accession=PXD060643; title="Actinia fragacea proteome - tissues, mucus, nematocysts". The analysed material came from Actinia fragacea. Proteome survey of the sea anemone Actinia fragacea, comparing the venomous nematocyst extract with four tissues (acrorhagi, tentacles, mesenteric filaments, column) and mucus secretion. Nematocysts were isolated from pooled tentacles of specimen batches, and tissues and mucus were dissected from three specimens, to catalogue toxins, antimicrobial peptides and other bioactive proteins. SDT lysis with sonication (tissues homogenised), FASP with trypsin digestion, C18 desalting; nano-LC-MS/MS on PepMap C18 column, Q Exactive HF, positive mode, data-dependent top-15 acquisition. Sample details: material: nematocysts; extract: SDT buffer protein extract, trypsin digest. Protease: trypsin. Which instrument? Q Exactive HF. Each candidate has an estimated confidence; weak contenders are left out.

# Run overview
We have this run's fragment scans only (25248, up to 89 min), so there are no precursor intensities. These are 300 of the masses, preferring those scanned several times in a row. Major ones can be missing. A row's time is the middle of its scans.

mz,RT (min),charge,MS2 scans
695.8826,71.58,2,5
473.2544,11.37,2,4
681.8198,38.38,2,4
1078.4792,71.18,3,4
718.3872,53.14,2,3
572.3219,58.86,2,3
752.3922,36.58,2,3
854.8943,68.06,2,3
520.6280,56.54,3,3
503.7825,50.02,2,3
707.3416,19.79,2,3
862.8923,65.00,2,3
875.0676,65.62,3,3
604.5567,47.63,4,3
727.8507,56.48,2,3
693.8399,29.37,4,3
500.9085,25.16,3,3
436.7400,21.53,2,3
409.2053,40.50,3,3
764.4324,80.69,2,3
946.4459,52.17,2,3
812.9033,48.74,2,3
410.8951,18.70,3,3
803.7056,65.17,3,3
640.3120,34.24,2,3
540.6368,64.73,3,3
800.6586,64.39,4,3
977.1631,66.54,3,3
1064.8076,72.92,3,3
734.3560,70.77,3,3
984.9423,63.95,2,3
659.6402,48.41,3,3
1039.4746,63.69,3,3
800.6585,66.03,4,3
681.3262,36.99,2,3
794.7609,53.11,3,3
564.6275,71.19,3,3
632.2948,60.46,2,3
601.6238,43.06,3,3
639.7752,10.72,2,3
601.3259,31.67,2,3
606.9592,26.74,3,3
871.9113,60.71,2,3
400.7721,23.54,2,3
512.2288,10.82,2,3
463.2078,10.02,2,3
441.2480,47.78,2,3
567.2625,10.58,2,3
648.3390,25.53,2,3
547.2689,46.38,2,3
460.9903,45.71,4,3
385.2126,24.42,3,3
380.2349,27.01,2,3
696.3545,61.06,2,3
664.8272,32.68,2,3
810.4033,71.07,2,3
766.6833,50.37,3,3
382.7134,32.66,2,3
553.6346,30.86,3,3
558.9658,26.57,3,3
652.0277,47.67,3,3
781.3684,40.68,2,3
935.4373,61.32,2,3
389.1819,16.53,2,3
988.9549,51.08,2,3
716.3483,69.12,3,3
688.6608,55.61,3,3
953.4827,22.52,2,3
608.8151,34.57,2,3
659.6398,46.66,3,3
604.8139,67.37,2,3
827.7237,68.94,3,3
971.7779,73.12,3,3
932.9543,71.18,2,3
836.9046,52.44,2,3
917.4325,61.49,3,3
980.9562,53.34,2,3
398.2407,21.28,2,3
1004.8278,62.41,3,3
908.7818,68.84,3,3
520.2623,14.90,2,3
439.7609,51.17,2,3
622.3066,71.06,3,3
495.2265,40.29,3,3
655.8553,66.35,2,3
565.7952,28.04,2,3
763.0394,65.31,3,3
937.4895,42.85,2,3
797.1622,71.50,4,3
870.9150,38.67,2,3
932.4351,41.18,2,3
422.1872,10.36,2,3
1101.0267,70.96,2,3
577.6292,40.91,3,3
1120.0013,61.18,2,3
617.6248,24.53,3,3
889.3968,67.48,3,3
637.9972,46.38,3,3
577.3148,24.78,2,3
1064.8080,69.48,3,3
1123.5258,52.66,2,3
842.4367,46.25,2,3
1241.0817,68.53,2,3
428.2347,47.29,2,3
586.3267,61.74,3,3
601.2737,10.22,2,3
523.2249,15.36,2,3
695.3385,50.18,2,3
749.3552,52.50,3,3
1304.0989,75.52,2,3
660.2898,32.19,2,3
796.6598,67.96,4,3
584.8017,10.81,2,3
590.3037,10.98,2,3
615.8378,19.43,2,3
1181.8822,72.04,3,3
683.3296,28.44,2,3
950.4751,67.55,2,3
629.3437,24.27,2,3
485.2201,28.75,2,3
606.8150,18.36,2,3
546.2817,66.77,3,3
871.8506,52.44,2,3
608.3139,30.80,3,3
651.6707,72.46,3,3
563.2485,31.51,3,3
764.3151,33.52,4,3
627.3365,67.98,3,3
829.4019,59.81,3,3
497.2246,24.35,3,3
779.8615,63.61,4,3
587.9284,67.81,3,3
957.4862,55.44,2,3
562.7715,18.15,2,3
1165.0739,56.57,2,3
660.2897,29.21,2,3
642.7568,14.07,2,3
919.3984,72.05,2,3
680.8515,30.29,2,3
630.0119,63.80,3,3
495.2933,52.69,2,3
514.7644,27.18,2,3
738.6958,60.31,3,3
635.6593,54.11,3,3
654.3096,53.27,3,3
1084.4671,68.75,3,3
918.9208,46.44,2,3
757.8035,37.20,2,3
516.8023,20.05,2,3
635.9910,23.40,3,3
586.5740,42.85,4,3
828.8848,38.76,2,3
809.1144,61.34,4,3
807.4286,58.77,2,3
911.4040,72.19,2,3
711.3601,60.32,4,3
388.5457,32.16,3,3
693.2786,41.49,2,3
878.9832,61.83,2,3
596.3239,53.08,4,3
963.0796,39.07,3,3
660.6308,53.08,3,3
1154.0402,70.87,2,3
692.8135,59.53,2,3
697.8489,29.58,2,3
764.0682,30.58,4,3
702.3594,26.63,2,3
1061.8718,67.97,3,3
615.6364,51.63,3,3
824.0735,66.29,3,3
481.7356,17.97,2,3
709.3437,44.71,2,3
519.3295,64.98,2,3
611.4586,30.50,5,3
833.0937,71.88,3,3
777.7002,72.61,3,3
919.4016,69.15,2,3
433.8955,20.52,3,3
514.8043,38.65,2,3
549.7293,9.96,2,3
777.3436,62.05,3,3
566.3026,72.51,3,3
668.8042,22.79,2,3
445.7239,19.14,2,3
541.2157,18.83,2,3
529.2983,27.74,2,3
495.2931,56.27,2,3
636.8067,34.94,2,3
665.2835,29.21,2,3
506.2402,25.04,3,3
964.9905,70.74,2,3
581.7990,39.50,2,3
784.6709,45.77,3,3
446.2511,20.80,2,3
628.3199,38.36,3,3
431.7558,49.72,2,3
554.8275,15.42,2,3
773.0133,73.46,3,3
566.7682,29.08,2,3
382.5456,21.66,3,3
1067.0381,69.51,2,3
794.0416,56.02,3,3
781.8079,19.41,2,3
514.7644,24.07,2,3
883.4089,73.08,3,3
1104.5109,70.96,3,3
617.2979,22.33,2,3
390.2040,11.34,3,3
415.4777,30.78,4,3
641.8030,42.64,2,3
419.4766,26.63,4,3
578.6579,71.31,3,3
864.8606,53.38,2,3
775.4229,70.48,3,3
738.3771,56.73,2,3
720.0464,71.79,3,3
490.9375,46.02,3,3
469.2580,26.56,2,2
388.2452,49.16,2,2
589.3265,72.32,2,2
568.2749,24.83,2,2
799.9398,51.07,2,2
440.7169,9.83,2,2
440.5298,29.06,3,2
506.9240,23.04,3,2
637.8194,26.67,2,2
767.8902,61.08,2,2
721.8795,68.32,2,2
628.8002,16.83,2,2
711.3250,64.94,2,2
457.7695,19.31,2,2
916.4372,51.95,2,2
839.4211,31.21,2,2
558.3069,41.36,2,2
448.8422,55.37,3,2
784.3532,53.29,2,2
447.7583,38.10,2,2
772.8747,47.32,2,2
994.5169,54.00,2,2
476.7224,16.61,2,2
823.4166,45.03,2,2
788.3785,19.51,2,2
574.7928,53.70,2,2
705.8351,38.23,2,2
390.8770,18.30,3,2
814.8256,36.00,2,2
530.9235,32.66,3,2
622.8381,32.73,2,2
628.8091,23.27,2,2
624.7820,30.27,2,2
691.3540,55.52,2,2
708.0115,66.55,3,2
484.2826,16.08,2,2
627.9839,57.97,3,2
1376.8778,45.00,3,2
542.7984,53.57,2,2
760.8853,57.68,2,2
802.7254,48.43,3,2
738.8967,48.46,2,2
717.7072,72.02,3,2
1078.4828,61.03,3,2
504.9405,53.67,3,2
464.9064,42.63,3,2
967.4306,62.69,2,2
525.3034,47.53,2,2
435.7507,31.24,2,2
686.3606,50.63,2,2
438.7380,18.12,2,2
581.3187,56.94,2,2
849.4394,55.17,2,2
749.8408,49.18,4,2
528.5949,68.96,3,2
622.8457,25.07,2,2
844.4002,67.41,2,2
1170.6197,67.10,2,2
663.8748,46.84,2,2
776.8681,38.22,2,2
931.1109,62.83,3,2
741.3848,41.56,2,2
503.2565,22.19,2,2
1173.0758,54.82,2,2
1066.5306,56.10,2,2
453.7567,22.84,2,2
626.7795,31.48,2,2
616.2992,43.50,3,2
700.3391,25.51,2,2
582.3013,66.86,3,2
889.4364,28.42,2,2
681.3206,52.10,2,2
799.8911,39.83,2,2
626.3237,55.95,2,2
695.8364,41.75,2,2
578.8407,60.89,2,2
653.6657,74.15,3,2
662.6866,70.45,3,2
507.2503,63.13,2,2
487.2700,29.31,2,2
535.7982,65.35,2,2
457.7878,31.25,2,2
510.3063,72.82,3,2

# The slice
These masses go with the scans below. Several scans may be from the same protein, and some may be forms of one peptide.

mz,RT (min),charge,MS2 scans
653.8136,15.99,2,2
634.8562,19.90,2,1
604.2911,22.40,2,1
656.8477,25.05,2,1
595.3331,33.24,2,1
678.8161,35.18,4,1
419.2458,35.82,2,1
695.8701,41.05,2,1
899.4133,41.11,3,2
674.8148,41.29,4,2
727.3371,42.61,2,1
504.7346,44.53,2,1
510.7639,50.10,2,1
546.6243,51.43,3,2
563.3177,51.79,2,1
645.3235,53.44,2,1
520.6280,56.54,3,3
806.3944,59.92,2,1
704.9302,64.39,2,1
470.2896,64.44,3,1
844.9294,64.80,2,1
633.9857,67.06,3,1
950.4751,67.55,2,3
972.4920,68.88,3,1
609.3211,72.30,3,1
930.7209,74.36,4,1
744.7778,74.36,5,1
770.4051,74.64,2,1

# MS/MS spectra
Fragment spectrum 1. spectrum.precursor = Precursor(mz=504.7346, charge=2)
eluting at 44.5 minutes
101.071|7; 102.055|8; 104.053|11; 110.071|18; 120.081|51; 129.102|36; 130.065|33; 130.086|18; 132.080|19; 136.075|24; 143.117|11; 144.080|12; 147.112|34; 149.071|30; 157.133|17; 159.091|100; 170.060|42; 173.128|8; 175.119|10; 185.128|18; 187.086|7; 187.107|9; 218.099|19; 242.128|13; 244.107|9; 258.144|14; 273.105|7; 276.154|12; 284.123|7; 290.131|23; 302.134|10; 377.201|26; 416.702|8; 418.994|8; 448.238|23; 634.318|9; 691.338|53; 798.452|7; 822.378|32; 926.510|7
Peaks accounted for:
147.112	y_1 +K
276.154	y_2 +E
377.201	y_3 +T
448.238	y_4 +A
634.318	y_5 +W
691.338	y_6 +G
822.378	y_7 +M
129.102	y_1-H2O
130.086	y_1-NH3
258.144	y_2-H2O
290.131	a_2
244.107	internal-GW
284.123	internal-ATE-H2O
302.134	internal-ATE
102.055	immonium E
104.053	immonium M
159.091	immonium W
Top candidate: WMGWATEK (high, 99%)

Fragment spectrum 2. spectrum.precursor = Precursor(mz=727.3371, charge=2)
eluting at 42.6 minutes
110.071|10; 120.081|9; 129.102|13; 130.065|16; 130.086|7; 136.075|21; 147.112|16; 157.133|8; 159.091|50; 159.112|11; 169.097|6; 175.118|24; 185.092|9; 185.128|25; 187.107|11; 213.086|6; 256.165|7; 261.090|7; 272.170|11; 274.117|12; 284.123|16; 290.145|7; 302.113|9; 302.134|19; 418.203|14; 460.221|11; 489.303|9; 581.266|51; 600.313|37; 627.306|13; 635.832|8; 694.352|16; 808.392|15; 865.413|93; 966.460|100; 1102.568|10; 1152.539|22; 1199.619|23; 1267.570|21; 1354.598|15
Peaks accounted for:
175.118	y_1 +R
290.145	y_2 +D
418.203	y_3 +Q
581.266	y_4 +Y
694.352	y_5 +I
808.392	y_6 +N
865.413	y_7 +G
966.460	y_8 +T
1152.539	y_9 +W
1267.570	y_10 +D
1354.598	y_11 +S
187.107	b_2 +VS
302.134	b_3 +D
169.097	b_2-H2O
284.123	b_3-H2O
159.112	a_2
274.117	internal-DW-CO
302.113	internal-DW
136.075	immonium Y
159.091	immonium W
Top candidate: VSDWTGNIYQDR (high, 99%)

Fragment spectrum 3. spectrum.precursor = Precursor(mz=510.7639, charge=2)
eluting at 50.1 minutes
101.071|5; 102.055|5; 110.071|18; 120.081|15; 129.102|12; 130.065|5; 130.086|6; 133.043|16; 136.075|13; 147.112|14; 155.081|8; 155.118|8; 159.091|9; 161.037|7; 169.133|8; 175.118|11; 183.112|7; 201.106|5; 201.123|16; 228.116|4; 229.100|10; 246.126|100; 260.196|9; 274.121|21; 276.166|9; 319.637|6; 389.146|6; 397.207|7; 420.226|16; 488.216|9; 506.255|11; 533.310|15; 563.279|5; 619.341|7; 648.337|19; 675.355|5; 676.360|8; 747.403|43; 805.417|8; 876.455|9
Peaks accounted for:
147.112	y_1 +K
260.196	y_2 +L
420.226	y_3 +C[Carbamidomethyl]
533.310	y_4 +I
648.337	y_5 +D
747.403	y_6 +V
274.121	b_2 +C[Carbamidomethyl]I
488.216	b_4 +VD
129.102	y_1-H2O
130.086	y_1-NH3
133.043	a_1
246.126	a_2
389.146	internal-DIC[Carbamidomethyl]
Top candidate: C[Carbamidomethyl]IVDIC[Carbamidomethyl]LK (high, 99%)

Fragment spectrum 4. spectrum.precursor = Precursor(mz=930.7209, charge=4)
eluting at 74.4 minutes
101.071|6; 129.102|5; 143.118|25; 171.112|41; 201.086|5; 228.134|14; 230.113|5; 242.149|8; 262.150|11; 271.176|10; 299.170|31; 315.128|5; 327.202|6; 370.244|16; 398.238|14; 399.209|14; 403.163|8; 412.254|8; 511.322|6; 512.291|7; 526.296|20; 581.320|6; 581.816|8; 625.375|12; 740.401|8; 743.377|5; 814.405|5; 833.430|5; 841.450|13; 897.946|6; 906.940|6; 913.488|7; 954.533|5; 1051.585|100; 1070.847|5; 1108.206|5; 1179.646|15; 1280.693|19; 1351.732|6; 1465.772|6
Peaks accounted for:
262.150	y_2 +SR
399.209	y_3 +H
512.291	y_4 +L
625.375	y_5 +L
740.401	y_6 +D
841.450	y_7 +T
954.533	y_8 +L
1051.585	y_9 +P
526.296	y_9++
1179.646	y_10 +Q
1280.693	y_11 +T
1351.732	y_12 +A
1465.772	y_13 +N
833.430	y_15++ +AE
897.946	y_16++ +E
1108.206	y_30+++
171.112	b_2 +VA
242.149	b_3 +A
299.170	b_4 +G
398.238	b_5 +V
511.322	b_6 +L
906.940	b_18++
581.320	y_10-H2O++
581.816	y_10-NH3++
143.118	a_2
271.176	a_4
370.244	a_5
201.086	internal-AE
228.134	internal-AGV
230.113	internal-TQ
315.128	internal-AQD
403.163	internal-LC[Carbamidomethyl]E
101.071	immonium Q
Top candidate: VAAGVLC[Carbamidomethyl]ELAQDKEGAEAIEAENATQPLTDLLHSR (high, 99%)

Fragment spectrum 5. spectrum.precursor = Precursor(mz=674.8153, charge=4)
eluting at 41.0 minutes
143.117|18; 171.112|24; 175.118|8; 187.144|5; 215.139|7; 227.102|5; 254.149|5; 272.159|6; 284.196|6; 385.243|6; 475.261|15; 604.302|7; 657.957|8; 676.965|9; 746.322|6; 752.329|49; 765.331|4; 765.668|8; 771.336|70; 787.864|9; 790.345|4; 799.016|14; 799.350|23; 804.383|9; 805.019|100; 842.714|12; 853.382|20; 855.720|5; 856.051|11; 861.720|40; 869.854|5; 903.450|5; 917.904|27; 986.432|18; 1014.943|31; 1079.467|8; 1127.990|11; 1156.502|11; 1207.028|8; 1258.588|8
Peaks accounted for:
175.118	y_1 +R
475.261	y_4 +ATQ
604.302	y_5 +E
804.383	y_7 +EA
903.450	y_8 +V
1258.588	y_11 +PEE
787.864	y_13++ +C[Carbamidomethyl]R
853.382	y_14++ +M
917.904	y_15++ +E
986.432	y_16++ +H
657.957	y_16+++
1014.943	y_17++ +G
676.965	y_17+++
1079.467	y_18++ +E
1127.990	y_19++ +P
752.329	y_19+++
1156.502	y_20++ +G
771.336	y_20+++
1207.028	y_21++ +T
805.019	y_21+++
842.714	y_22+++ +I
861.720	y_23+++ +G
171.112	b_2 +LG
284.196	b_3 +I
385.243	b_4 +T
143.117	a_2
187.144	internal-IT-CO
215.139	internal-IT
227.102	internal-PE
254.149	internal-GIT-H2O
272.159	internal-GIT
Top candidate: LGITGPEGHEMC[Carbamidomethyl]RPEEVEAEATQR (high, 99%)

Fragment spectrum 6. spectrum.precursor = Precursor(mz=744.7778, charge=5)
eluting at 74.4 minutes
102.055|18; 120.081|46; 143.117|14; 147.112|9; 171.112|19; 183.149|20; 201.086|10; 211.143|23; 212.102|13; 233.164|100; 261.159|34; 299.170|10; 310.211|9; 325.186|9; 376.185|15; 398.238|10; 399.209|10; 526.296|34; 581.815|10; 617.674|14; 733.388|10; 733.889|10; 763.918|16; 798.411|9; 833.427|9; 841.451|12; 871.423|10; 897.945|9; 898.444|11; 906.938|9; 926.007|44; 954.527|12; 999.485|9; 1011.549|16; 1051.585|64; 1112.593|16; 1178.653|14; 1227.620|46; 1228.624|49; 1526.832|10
The same neutral mass as scan 4, at another charge and at about the same time. The peaks in common include scan 4's b_18++, y_3, y_7, y_8, y_9, y_9++, y_15++ and y_16++.
Peaks accounted for:
399.209	y_3 +HSR
841.451	y_7
954.527	y_8 +L
1051.585	y_9 +P
526.296	y_9++
733.388	y_13++
833.427	y_15++ +AE
897.945	y_16++ +E
171.112	b_2 +VA
299.170	b_4 +AG
398.238	b_5 +V
871.423	b_17++
906.938	b_18++ +A
581.815	y_10-NH3++
143.117	a_2
102.055	immonium E
733.889	y_13++ isotope
898.444	y_16++ isotope
Top candidate: VAAGVLC[Carbamidomethyl]ELAQDKEGAEAIEAENATQPLTDLLHSR (fairly high, 90%)

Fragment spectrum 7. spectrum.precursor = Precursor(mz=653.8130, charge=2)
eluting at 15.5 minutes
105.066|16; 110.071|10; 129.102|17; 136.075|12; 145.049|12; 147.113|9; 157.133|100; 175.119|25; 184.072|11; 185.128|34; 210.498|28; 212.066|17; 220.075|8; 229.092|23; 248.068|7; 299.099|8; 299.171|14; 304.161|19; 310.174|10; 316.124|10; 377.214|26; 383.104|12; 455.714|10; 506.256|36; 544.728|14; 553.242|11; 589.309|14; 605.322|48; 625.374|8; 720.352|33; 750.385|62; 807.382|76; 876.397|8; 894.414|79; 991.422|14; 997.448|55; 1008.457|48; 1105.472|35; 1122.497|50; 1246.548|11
Peaks accounted for:
175.119	y_1 +R
377.214	y_3 +TT
506.256	y_4 +E
605.322	y_5 +V
720.352	y_6 +D
807.382	y_7 +S
894.414	y_8 +S
1008.457	y_9 +N
1122.497	y_10 +N
185.128	b_2 +AL
299.171	b_3 +N
876.397	y_8-H2O
991.422	y_9-NH3
1105.472	y_10-NH3
553.242	y_10-NH3++
157.133	a_2
229.092	internal-NN
316.124	internal-NNS
Top candidate: ALNNSSDVETTR (high, 99%)

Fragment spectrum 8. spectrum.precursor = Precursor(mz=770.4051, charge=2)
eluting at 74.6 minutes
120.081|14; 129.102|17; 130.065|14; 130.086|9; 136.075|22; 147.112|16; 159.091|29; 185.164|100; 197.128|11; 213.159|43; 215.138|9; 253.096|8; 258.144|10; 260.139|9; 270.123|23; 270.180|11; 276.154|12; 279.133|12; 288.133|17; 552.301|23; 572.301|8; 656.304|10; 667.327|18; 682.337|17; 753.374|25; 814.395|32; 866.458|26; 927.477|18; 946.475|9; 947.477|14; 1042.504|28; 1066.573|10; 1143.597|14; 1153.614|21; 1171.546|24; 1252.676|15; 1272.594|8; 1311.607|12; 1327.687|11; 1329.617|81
Peaks accounted for:
147.112	y_1 +K
682.337	y_6
753.374	y_7 +A
866.458	y_8 +L
1066.573	y_10 +SI
1153.614	y_11 +S
1252.676	y_12 +V
288.133	b_2 +WT
129.102	y_1-H2O
130.086	y_1-NH3
270.123	b_2-H2O
260.139	a_2
136.075	immonium Y
159.091	immonium W
Top candidate: WTVSSILAGSDYLK (high, 99%)

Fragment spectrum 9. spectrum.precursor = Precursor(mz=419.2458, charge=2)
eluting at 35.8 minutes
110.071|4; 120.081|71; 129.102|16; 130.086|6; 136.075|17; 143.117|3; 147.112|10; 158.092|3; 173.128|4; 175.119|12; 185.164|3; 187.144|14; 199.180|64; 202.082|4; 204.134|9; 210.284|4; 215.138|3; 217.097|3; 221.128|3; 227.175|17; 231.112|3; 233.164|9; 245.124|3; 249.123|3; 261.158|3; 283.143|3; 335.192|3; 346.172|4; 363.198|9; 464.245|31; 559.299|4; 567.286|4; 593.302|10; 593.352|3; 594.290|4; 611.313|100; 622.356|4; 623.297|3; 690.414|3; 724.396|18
Peaks accounted for:
175.119	y_1 +R
363.198	y_3 +TS
464.245	y_4 +T
611.313	y_5 +F
724.396	y_6 +L
227.175	b_2 +LL
158.092	y_1-NH3
245.124	y_2-NH3
346.172	y_3-NH3
593.302	y_5-H2O
594.290	y_5-NH3
199.180	a_2
221.128	internal-FT-CO
231.112	internal-FT-H2O
233.164	internal-LF-CO
249.123	internal-FT
261.158	internal-LF
120.081	immonium F
Top candidate: LLFTTSR (high, 99%)

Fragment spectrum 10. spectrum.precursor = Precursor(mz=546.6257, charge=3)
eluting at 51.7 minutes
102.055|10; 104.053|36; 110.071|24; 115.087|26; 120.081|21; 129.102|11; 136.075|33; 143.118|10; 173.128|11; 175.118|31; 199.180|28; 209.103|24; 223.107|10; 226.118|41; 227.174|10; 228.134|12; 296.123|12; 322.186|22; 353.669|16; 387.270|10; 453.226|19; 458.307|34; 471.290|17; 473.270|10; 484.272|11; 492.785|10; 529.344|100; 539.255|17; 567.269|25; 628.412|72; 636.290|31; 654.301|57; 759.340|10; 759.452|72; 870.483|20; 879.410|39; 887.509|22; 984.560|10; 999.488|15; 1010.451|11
Peaks accounted for:
175.118	y_1 +R
387.270	y_3 +LV
458.307	y_4 +A
529.344	y_5 +A
628.412	y_6 +V
759.452	y_7 +M
887.509	y_8 +Q
984.560	y_9 +P
492.785	y_9++
209.103	b_2 +HA
322.186	b_3 +I
453.226	b_4 +M
567.269	b_5 +N
654.301	b_6 +S
879.410	b_8 +PQ
1010.451	b_9 +M
870.483	y_8-NH3
484.272	y_9-NH3++
636.290	b_6-H2O
226.118	internal-PQ
104.053	immonium M
110.071	immonium H
Top candidate: HAIMNSPQMVAALVR (high, 99%)

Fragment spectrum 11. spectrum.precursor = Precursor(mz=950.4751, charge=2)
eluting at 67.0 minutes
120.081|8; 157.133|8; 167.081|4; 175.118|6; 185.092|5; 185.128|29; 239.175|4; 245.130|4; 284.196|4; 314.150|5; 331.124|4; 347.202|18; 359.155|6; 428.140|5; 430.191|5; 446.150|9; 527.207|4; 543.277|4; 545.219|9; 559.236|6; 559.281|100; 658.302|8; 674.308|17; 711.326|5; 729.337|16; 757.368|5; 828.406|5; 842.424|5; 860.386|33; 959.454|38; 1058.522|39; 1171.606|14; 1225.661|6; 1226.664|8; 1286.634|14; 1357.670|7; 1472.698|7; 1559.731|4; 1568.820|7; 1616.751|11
Peaks accounted for:
175.118	y_1 +R
347.202	y_3 +AT
559.281	y_5 +PD
674.308	y_6 +D
860.386	y_7 +W
959.454	y_8 +V
1058.522	y_9 +V
1171.606	y_10 +I
1286.634	y_11 +D
1357.670	y_12 +A
1472.698	y_13 +D
1559.731	y_14 +S
1616.751	y_15 +G
185.128	b_2 +IA
284.196	b_3 +V
543.277	b_6 +GSD
729.337	b_8 +AD
842.424	b_9 +I
711.326	b_8-H2O
157.133	a_2
331.124	internal-GSDA
359.155	internal-VGSD
Top candidate: IAVGSDADIVVWDPDATR (high, 99%)

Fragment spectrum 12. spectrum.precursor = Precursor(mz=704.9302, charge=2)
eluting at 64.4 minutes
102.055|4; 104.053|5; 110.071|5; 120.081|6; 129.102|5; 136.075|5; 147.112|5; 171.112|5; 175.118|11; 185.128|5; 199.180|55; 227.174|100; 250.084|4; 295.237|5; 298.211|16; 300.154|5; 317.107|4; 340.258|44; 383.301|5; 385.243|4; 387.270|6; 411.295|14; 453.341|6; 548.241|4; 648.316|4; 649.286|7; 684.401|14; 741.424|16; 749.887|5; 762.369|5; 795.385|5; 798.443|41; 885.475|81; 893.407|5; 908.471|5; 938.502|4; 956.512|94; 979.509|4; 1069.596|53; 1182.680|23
Peaks accounted for:
175.118	y_1 +R
387.270	y_3 +LV
684.401	y_6 +PAE
741.424	y_7 +G
798.443	y_8 +G
885.475	y_9 +S
956.512	y_10 +A
1069.596	y_11 +L
1182.680	y_12 +I
227.174	b_2 +LI
340.258	b_3 +I
453.341	b_4 +L
938.502	y_10-H2O
199.180	a_2
185.128	internal-LA
298.211	internal-ILA
385.243	internal-ILAS
411.295	internal-IILA
102.055	immonium E
Top candidate: LIILASGGPAELVR (high, 99%)

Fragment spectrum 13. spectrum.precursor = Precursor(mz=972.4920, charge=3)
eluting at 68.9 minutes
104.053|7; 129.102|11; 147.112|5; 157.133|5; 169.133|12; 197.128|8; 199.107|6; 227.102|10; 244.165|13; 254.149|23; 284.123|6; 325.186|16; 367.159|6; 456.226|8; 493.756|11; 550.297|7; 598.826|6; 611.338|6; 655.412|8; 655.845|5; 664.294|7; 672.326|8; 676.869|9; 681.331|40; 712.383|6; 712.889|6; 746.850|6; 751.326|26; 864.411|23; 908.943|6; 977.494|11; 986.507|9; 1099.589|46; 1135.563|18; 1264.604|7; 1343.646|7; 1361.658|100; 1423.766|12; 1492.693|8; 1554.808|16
Peaks accounted for:
147.112	y_1 +K
664.294	y_5
751.326	y_6 +S
864.411	y_7 +I
977.494	y_8 +I
1135.563	y_10 +GT
1264.604	y_11 +E
1361.658	y_12 +P
681.331	y_12++
1492.693	y_13 +M
746.850	y_13++
908.943	y_17++
655.412	b_6
986.507	b_9 +GNC[Carbamidomethyl]
493.756	b_9++
1099.589	b_10 +L
550.297	b_10++
598.826	b_11++ +P
676.869	b_13++ +VG
1423.766	b_14 +A
712.383	b_14++
1554.808	b_15 +M
129.102	y_1-H2O
367.159	y_6-H2O++
1343.646	y_12-H2O
672.326	y_12-H2O++
169.133	internal-PV-CO
197.128	internal-PV
199.107	internal-PE-CO
227.102	internal-PE
254.149	internal-PVG
284.123	internal-PEG
325.186	internal-PVGA
456.226	internal-PVGAM
611.338	internal-PEGTII
104.053	immonium M
712.889	b_14++ isotope
Top candidate: KATLQIGNC[Carbamidomethyl]LPVGAMPEGTIISC[Carbamidomethyl]VEEK (high, 99%)

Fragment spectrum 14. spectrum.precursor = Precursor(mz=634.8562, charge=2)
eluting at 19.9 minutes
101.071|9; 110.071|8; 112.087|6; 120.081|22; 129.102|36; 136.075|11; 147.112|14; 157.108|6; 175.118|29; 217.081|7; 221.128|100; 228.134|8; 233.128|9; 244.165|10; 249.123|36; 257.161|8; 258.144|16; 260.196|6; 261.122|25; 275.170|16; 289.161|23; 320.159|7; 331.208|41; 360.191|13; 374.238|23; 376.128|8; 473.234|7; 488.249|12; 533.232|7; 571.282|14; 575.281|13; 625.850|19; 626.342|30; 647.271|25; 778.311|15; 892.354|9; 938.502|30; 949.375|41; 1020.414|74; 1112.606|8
Peaks accounted for:
175.118	y_1 +R
331.208	y_3 +GV
1112.606	y_11
938.502	b_9
157.108	y_1-H2O
257.161	y_2-NH3
625.850	precursor-H2O++
626.342	precursor-NH3++
101.071	immonium Q
112.087	immonium R-NH3
Top candidate: RPGQTAVIDGVR (fairly high, 90%)
Apparently also in the isolation window: TFAGNMNEDNR/2 at m/z 634.77, with b_2 249.123, y_2 289.161, b_3 320.159, y_4 533.232, y_5 647.271, y_6 778.311, y_7 892.354, y_8 949.375, y_9 1020.414

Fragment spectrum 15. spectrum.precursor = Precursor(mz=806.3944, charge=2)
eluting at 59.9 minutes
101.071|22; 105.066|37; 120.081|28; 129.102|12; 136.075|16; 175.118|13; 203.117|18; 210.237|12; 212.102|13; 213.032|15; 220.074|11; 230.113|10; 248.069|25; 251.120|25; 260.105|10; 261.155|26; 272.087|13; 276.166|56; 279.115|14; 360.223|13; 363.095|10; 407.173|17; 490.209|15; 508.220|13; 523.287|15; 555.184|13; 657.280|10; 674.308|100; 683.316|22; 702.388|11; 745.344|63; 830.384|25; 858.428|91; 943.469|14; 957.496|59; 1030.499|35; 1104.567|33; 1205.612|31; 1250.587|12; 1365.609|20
Peaks accounted for:
175.118	y_1 +R
276.166	y_2 +T
674.308	y_6
745.344	y_7 +A
858.428	y_8 +L
957.496	y_9 +V
1104.567	y_10 +F
1205.612	y_11 +T
279.115	b_2 +FM
407.173	b_3 +Q
508.220	b_4 +T
657.280	y_6-NH3
490.209	b_4-H2O
251.120	a_2
212.102	internal-QT-H2O
230.113	internal-QT
260.105	internal-MQ
101.071	immonium Q
120.081	immonium F
Top candidate: FMQTFVLAPGEDTR (high, 99%)

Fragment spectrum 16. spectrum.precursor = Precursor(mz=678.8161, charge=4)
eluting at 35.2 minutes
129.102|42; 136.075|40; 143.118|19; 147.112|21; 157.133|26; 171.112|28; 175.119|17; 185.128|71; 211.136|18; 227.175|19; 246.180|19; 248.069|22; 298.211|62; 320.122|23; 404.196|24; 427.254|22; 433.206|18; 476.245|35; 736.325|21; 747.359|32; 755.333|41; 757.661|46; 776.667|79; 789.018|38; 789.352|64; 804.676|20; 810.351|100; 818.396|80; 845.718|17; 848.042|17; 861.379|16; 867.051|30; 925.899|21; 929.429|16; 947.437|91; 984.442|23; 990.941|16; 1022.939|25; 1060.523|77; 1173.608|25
Compared with scan 5, the neutral mass is about 16.00 Da heavier. Shared peaks include scan 5's b_2 and y_1. Shifted by that mass, divided by the ion's charge: that scan's y_14++ to 861.379, y_15++ to 925.899, y_17++ to 1022.939, y_19+++ to 757.661, y_20+++ to 776.667.
Peaks accounted for:
175.119	y_1 +R
861.379	y_14++
925.899	y_15++ +E
1022.939	y_17++ +GH
757.661	y_19+++ +PE
776.667	y_20+++ +G
810.351	y_21+++ +T
848.042	y_22+++ +I
867.051	y_23+++ +G
171.112	b_2 +LG
990.941	y_17-CH4SO++
143.118	a_2
Top candidate: LGITGPEGHEM[Oxidation]C[Carbamidomethyl]RPEEVEAEATQR (fairly high, 90%)
Apparently also in the isolation window: IAILEAENTQQK/2 at m/z 679.37, with y_1 147.112, b_2 185.128, b_3 298.211, y_6 747.359, y_7 818.396, y_8 947.437, y_9 1060.523, y_10 1173.608

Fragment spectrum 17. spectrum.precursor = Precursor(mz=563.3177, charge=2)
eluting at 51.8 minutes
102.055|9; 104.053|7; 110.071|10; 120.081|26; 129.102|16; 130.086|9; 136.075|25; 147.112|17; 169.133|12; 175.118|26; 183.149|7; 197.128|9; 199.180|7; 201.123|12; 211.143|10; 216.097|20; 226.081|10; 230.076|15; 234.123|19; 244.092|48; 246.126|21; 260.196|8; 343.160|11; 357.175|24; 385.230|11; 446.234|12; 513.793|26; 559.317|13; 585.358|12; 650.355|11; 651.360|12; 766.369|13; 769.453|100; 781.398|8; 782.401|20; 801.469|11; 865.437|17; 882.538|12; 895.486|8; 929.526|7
Peaks accounted for:
175.118	y_1 +R
446.234	y_4 +GVD
559.317	y_5 +I
769.453	y_7 +PL
385.230	y_7++
882.538	y_8 +L
244.092	b_2 +NE
357.175	b_3 +L
226.081	b_2-H2O
216.097	a_2
183.149	internal-LP-CO
211.143	internal-LP
102.055	immonium E
Top candidate: NELPLIGVDR (fairly high, 90%)

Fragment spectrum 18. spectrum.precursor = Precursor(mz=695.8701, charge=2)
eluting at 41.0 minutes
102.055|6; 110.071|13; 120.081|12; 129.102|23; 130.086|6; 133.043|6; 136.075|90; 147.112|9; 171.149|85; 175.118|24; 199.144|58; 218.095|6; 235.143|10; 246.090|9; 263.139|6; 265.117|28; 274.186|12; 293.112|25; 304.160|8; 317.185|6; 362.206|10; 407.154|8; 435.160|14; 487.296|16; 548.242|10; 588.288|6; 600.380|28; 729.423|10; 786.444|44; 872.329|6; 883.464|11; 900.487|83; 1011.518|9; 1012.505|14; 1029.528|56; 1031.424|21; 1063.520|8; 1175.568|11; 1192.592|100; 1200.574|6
Peaks accounted for:
175.118	y_1 +R
274.186	y_2 +V
487.296	y_4 +NV
600.380	y_5 +L
729.423	y_6 +E
786.444	y_7 +G
900.487	y_8 +N
1029.528	y_9 +E
1192.592	y_10 +Y
199.144	b_2 +VV
362.206	b_3 +Y
883.464	y_8-NH3
1011.518	y_9-H2O
1012.505	y_9-NH3
1175.568	y_10-NH3
588.288	y_10-NH3++
171.149	a_2
235.143	internal-VY-CO
263.139	internal-VY
265.117	internal-YE-CO
293.112	internal-YE
407.154	internal-YEN
102.055	immonium E
136.075	immonium Y
Top candidate: VVYENGELNVVR (high, 99%)

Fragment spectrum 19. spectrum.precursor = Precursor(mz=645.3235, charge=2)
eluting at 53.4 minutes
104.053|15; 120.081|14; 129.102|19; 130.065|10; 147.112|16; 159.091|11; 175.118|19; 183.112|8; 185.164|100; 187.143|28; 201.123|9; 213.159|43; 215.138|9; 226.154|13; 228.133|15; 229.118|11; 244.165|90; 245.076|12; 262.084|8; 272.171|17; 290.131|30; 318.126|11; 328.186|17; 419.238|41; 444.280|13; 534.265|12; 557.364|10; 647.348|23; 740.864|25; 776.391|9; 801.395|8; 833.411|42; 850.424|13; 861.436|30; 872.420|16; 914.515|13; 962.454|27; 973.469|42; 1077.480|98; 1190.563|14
Peaks accounted for:
175.118	y_1 +R
272.171	y_2 +P
419.238	y_3 +F
534.265	y_4 +D
647.348	y_5 +L
776.391	y_6 +E
833.411	y_7 +G
962.454	y_8 +E
1077.480	y_9 +D
1190.563	y_10 +L
213.159	b_2 +VL
328.186	b_3 +D
185.164	a_2
201.123	internal-LD-CO
229.118	internal-LD
245.076	internal-DE
120.081	immonium F
Top candidate: VLDEGELDFPR (high, 99%)

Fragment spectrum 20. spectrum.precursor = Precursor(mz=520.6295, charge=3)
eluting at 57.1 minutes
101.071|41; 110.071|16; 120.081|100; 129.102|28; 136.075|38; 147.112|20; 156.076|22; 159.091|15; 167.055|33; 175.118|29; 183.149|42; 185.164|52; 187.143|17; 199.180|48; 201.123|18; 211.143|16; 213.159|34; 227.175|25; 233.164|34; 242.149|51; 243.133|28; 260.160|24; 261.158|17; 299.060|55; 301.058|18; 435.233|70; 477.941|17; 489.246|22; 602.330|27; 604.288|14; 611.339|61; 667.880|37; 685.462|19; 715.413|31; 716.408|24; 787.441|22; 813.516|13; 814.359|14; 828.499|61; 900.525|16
Peaks accounted for:
175.118	y_1 +R
435.233	y_3 +PY
611.339	y_10++
667.880	y_11++ +L
716.408	y_12++ +P
477.941	y_12+++
602.330	y_10-H2O++
101.071	a_2
120.081	immonium F
136.075	immonium Y
Top candidate: GAPLAVVVFRDPYR (fairly high, 90%)

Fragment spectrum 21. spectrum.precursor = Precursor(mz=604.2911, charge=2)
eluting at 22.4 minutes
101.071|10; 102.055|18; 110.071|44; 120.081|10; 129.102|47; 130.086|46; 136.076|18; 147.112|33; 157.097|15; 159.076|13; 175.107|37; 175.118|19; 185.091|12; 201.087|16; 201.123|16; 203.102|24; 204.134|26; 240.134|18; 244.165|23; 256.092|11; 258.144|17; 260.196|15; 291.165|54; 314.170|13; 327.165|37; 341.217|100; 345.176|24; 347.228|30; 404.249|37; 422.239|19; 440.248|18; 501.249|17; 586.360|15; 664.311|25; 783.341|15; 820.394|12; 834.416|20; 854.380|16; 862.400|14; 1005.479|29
Peaks accounted for:
147.112	y_1 +K
244.165	y_2 +P
341.217	y_3 +P
501.249	y_4 +C[Carbamidomethyl]
664.311	y_5 +Y
834.416	y_7 +GI
1005.479	y_9 +GN
203.102	b_2 +TT
129.102	y_1-H2O
130.086	y_1-NH3
185.091	b_2-H2O
175.107	a_2
136.076	immonium Y
Top candidate: TTGNGIYC[Carbamidomethyl]PPK (high, 99%)

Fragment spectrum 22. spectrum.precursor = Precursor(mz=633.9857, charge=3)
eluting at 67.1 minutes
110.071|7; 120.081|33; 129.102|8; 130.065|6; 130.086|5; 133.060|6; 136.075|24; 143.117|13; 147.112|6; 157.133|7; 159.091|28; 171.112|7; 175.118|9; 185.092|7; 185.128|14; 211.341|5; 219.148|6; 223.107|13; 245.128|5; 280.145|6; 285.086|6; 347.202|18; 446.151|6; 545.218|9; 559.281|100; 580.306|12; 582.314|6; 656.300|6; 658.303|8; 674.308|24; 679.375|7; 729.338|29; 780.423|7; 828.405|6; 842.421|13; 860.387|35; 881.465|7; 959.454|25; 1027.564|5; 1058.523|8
Same neutral mass as scan 11, at another charge and at about the same time. Shared peaks include scan 11's b_9, y_1, y_3, y_5, y_6, y_7, y_8 and y_9.
Peaks accounted for:
175.118	y_1 +R
347.202	y_3 +AT
559.281	y_5 +PD
280.145	y_5++
674.308	y_6 +D
860.387	y_7 +W
959.454	y_8 +V
1058.523	y_9 +V
185.128	b_2 +IA
729.338	b_8
842.421	b_9 +I
223.107	y_4-NH3++
656.300	y_6-H2O
157.133	a_2
143.117	internal-AV-CO
171.112	internal-AV
159.091	immonium W
Top candidate: IAVGSDADIVVWDPDATR (high, 99%)

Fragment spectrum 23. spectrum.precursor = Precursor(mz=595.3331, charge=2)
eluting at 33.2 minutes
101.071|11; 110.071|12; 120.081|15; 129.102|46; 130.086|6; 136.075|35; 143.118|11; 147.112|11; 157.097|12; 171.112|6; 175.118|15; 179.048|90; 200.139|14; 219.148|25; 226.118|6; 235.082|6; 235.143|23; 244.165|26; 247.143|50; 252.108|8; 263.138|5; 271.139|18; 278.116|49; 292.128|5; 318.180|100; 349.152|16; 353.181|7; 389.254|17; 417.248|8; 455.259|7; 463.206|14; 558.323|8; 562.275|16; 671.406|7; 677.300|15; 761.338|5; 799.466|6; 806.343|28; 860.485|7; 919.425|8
Peaks accounted for:
147.112	y_1 +K
244.165	y_2 +P
558.323	y_5 +SNI
671.406	y_6 +L
799.466	y_7 +Q
263.138	b_2 +VY
129.102	y_1-H2O
130.086	y_1-NH3
455.259	y_8-H2O++
235.143	a_2
101.071	immonium Q
136.075	immonium Y
Top candidate: VYQQLSNIPK (high, 99%)
Apparently also in the isolation window: GVNIEDVGAC[Carbamidomethyl]R/2 at m/z 595.29, with b_2 157.097, y_1 175.118, b_3 271.139, y_4 463.206, y_5 562.275, y_6 677.300, y_7 806.343, y_8 919.425

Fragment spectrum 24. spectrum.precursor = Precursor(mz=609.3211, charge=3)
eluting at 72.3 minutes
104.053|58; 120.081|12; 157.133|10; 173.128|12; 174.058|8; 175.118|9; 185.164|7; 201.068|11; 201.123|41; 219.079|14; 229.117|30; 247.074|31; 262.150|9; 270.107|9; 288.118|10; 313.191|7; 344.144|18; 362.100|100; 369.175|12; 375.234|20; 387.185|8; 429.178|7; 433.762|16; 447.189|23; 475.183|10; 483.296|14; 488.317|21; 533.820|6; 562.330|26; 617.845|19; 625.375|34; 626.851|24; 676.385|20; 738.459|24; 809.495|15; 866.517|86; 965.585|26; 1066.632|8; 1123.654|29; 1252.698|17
Peaks accounted for:
175.118	y_1 +R
262.150	y_2 +S
375.234	y_3 +L
488.317	y_4 +I
625.375	y_5 +H
313.191	y_5++
738.459	y_6 +L
809.495	y_7 +A
866.517	y_8 +G
433.762	y_8++
965.585	y_9 +V
483.296	y_9++
1066.632	y_10 +T
533.820	y_10++
1123.654	y_11 +G
562.330	y_11++
1252.698	y_12 +E
626.851	y_12++
676.385	y_13++ +V
247.074	b_2 +MD
362.100	b_3 +D
475.183	b_4 +I
617.845	y_12-H2O++
219.079	a_2
447.189	a_4
173.128	internal-TV-CO
201.123	internal-TV
229.117	internal-DI
270.107	internal-EGT-H2O
288.118	internal-EGT
344.144	internal-DDI
387.185	internal-VEGT
104.053	immonium M
Top candidate: MDDIVEGTVGALHILSR (high, 99%)

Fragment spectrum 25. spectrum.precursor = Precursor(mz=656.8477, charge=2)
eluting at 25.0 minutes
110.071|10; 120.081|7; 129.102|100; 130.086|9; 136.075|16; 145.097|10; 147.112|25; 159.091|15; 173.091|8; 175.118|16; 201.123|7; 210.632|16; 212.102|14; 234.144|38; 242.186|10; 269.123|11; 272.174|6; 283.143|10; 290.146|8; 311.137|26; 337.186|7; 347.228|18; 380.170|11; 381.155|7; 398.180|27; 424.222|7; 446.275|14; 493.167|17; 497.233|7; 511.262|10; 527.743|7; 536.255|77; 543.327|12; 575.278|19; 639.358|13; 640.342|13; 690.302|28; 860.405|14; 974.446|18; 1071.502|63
Peaks accounted for:
175.118	y_1 +R
290.146	y_2 +D
575.278	y_5 +GVE
690.302	y_6 +N[Deamidated]
860.405	y_8 +GI
974.446	y_9 +N
1071.502	y_10 +P
536.255	y_10++
242.186	b_2 +KI
527.743	y_10-NH3++
269.123	internal-PNG
497.233	internal-PNGIN[Deamidated]
Top candidate: KIPNGIN[Deamidated]GVEDR (high, 99%)

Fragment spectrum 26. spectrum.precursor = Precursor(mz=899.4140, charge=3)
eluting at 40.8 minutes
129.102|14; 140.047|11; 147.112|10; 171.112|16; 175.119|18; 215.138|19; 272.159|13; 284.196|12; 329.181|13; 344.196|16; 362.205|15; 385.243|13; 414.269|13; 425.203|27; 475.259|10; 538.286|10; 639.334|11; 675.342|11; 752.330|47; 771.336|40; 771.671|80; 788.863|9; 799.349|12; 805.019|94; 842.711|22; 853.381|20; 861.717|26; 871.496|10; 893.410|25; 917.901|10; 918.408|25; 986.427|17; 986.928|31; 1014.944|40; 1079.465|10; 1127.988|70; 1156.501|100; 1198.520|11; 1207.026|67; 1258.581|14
The same neutral mass as scan 5, in a different charge state and at about the same time. Recurring here: that scan's y_17++, y_18++, y_19++, y_20++, y_21++, y_21+++, y_22+++ and y_23+++.
Peaks accounted for:
175.119	y_1 +R
475.259	y_4 +ATQ
675.342	y_6 +AE
1258.581	y_11
853.381	y_14++ +MC[Carbamidomethyl]R
917.901	y_15++ +E
986.427	y_16++ +H
1014.944	y_17++ +G
1079.465	y_18++ +E
1127.988	y_19++ +P
1156.501	y_20++ +G
1207.026	y_21++ +T
805.019	y_21+++
842.711	y_22+++ +I
861.717	y_23+++ +G
171.112	b_2 +LG
284.196	b_3 +I
385.243	b_4 +T
1198.520	y_21-NH3++
893.410	precursor-H2O+++
215.138	internal-IT
272.159	internal-GIT
329.181	internal-GITG
986.928	y_16++ isotope
Top candidate: LGITGPEGHEMC[Carbamidomethyl]RPEEVEAEATQR (high, 99%)

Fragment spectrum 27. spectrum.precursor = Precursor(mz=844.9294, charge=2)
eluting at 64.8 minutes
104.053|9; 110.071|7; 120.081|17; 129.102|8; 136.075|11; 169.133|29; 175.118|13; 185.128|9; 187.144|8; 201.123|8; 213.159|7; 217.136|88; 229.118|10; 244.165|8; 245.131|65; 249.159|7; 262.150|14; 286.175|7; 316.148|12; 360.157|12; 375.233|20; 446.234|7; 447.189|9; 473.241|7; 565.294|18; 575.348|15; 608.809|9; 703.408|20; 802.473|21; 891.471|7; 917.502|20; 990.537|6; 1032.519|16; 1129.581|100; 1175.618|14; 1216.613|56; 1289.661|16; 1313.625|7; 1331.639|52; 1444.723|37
Peaks accounted for:
175.118	y_1 +R
262.150	y_2 +S
375.233	y_3 +I
575.348	y_5 +SI
703.408	y_6 +Q
802.473	y_7 +V
917.502	y_8 +D
1032.519	y_9 +D
1129.581	y_10 +P
565.294	y_10++
1216.613	y_11 +S
608.809	y_11++
1331.639	y_12 +D
1444.723	y_13 +L
245.131	b_2 +IM
473.241	b_4 +LD
1313.625	y_12-H2O
217.136	a_2
201.123	internal-SI
229.118	internal-LD
316.148	internal-LDS
360.157	internal-MLD
447.189	internal-MLDS
104.053	immonium M
Top candidate: IMLDSPDDVQSIISR (high, 99%)

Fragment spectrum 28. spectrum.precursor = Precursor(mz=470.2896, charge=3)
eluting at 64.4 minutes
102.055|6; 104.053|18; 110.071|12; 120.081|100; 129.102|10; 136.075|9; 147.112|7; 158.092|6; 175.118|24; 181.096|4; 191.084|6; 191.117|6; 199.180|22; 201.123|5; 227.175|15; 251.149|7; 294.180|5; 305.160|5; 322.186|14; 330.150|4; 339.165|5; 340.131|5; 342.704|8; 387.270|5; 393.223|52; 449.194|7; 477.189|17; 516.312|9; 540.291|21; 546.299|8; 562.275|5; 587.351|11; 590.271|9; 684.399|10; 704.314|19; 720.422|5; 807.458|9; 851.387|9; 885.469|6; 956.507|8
The same neutral mass as scan 12, at another charge and at about the same time. Shared peaks include scan 12's b_2, y_1, y_3, y_6, y_9 and y_10.
Peaks accounted for:
175.118	y_1 +R
387.270	y_3 +LV
516.312	y_4 +E
587.351	y_5 +A
294.180	y_5++
684.399	y_6 +P
342.704	y_6++
885.469	y_9 +SGG
956.507	y_10 +A
227.175	b_2 +LI
158.092	y_1-NH3
199.180	a_2
102.055	immonium E
Top candidate: LIILASGGPAELVR (high, 99%)

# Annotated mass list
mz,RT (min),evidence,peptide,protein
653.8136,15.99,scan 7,ALNNSSDVETTR,Catenin beta-like (A0A6P8I2I0)
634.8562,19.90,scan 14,RPGQTAVIDGVR,Catenin beta-like (A0A6P8I2I0)
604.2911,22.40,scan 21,TTGNGIYC[Carbamidomethyl]PPK,26S proteasome non-ATPase regulatory subunit 11A-like (A0A6P8HG69)
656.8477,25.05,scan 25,KIPNGIN[Deamidated]GVEDR,dihydropyrimidinase (A0A6P8JAU8)
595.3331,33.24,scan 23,VYQQLSNIPK,26S proteasome non-ATPase regulatory subunit 11A-like (A0A6P8HG69)
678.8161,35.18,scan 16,LGITGPEGHEM[Oxidation]C[Carbamidomethyl]RPEEVEAEATQR,dihydropyrimidinase (A0A6P8JAU8)
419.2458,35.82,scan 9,LLFTTSR,Catenin beta-like (A0A6P8I2I0)
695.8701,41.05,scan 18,VVYENGELNVVR,dihydropyrimidinase (A0A6P8JAU8)
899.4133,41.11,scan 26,LGITGPEGHEMC[Carbamidomethyl]RPEEVEAEATQR,dihydropyrimidinase (A0A6P8JAU8)
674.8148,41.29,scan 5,LGITGPEGHEMC[Carbamidomethyl]RPEEVEAEATQR,dihydropyrimidinase (A0A6P8JAU8)
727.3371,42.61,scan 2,VSDWTGNIYQDR,Eukaryotic translation initiation factor 3 subunit D (A0A6P8I609)
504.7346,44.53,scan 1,WMGWATEK,dihydropyrimidinase (A0A6P8JAU8)
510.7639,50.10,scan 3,C[Carbamidomethyl]IVDIC[Carbamidomethyl]LK,Eukaryotic translation initiation factor 3 subunit D (A0A6P8I609)
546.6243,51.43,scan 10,HAIMNSPQMVAALVR,Catenin beta-like (A0A6P8I2I0)
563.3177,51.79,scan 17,NELPLIGVDR,Eukaryotic translation initiation factor 3 subunit D (A0A6P8I609)
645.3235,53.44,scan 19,VLDEGELDFPR,Eukaryotic translation initiation factor 3 subunit D (A0A6P8I609)
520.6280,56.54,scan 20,GAPLAVVVFRDPYR,Large ribosomal subunit protein uL2 (A0A6P8IFR2)
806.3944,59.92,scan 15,FMQTFVLAPGEDTR,Ras GTPase-activating protein-binding protein 1-like (A0A6P8I1S4)
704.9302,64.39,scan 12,LIILASGGPAELVR,Catenin beta-like (A0A6P8I2I0)
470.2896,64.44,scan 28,LIILASGGPAELVR,Catenin beta-like (A0A6P8I2I0)
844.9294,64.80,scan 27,IMLDSPDDVQSIISR,26S proteasome non-ATPase regulatory subunit 11A-like (A0A6P8HG69)
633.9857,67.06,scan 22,IAVGSDADIVVWDPDATR,dihydropyrimidinase (A0A6P8JAU8)
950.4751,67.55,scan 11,IAVGSDADIVVWDPDATR,dihydropyrimidinase (A0A6P8JAU8)
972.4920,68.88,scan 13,KATLQIGNC[Carbamidomethyl]LPVGAMPEGTIISC[Carbamidomethyl]VEEK,Large ribosomal subunit protein uL2 (A0A6P8IFR2)
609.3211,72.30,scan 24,MDDIVEGTVGALHILSR,Catenin beta-like (A0A6P8I2I0)
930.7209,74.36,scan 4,VAAGVLC[Carbamidomethyl]ELAQDKEGAEAIEAENATQPLTDLLHSR,Catenin beta-like (A0A6P8I2I0)
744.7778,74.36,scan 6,VAAGVLC[Carbamidomethyl]ELAQDKEGAEAIEAENATQPLTDLLHSR,Catenin beta-like (A0A6P8I2I0)
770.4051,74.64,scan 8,WTVSSILAGSDYLK,Eukaryotic translation initiation factor 3 subunit D (A0A6P8I609)

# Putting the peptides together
- Scans 1, 5, 11, 16, 18, 22, 25 and 26: 5 peptides of dihydropyrimidinase (LOC116307765, A0A6P8JAU8, Actinia tenebrosa). These scans cover residues 117-124, 209-232, 344-355, 395-412 and 446-457 of its 568 residues.
- Scans 2, 3, 8, 17 and 19: 5 peptides of Eukaryotic translation initiation factor 3 subunit D (LOC116299508, A0A6P8I609, Actinia tenebrosa). These scans cover residues 45-56, 178-188, 223-232, 441-454 and 499-506 of its 555 residues.
- Scans 4, 6, 7, 9, 10, 12, 14, 24 and 28: 7 peptides of Catenin beta-like (LOC116295444, A0A6P8I2I0, Actinia tenebrosa). These scans cover residues 176-202, 303-316, 326-332, 540-568 and 599-633 of its 746 residues.
- Scans 13 and 20: 2 peptides of Large ribosomal subunit protein uL2 (LOC116300781, A0A6P8IFR2, Actinia tenebrosa). These scans cover residues 55-68 and 93-119 of its 258 residues.
- Scans 21, 23 and 27: 3 peptides of 26S proteasome non-ATPase regulatory subunit 11A-like (LOC116290977, A0A6P8HG69, Actinia tenebrosa). These scans cover residues 202-211, 221-231 and 284-298 of its 447 residues.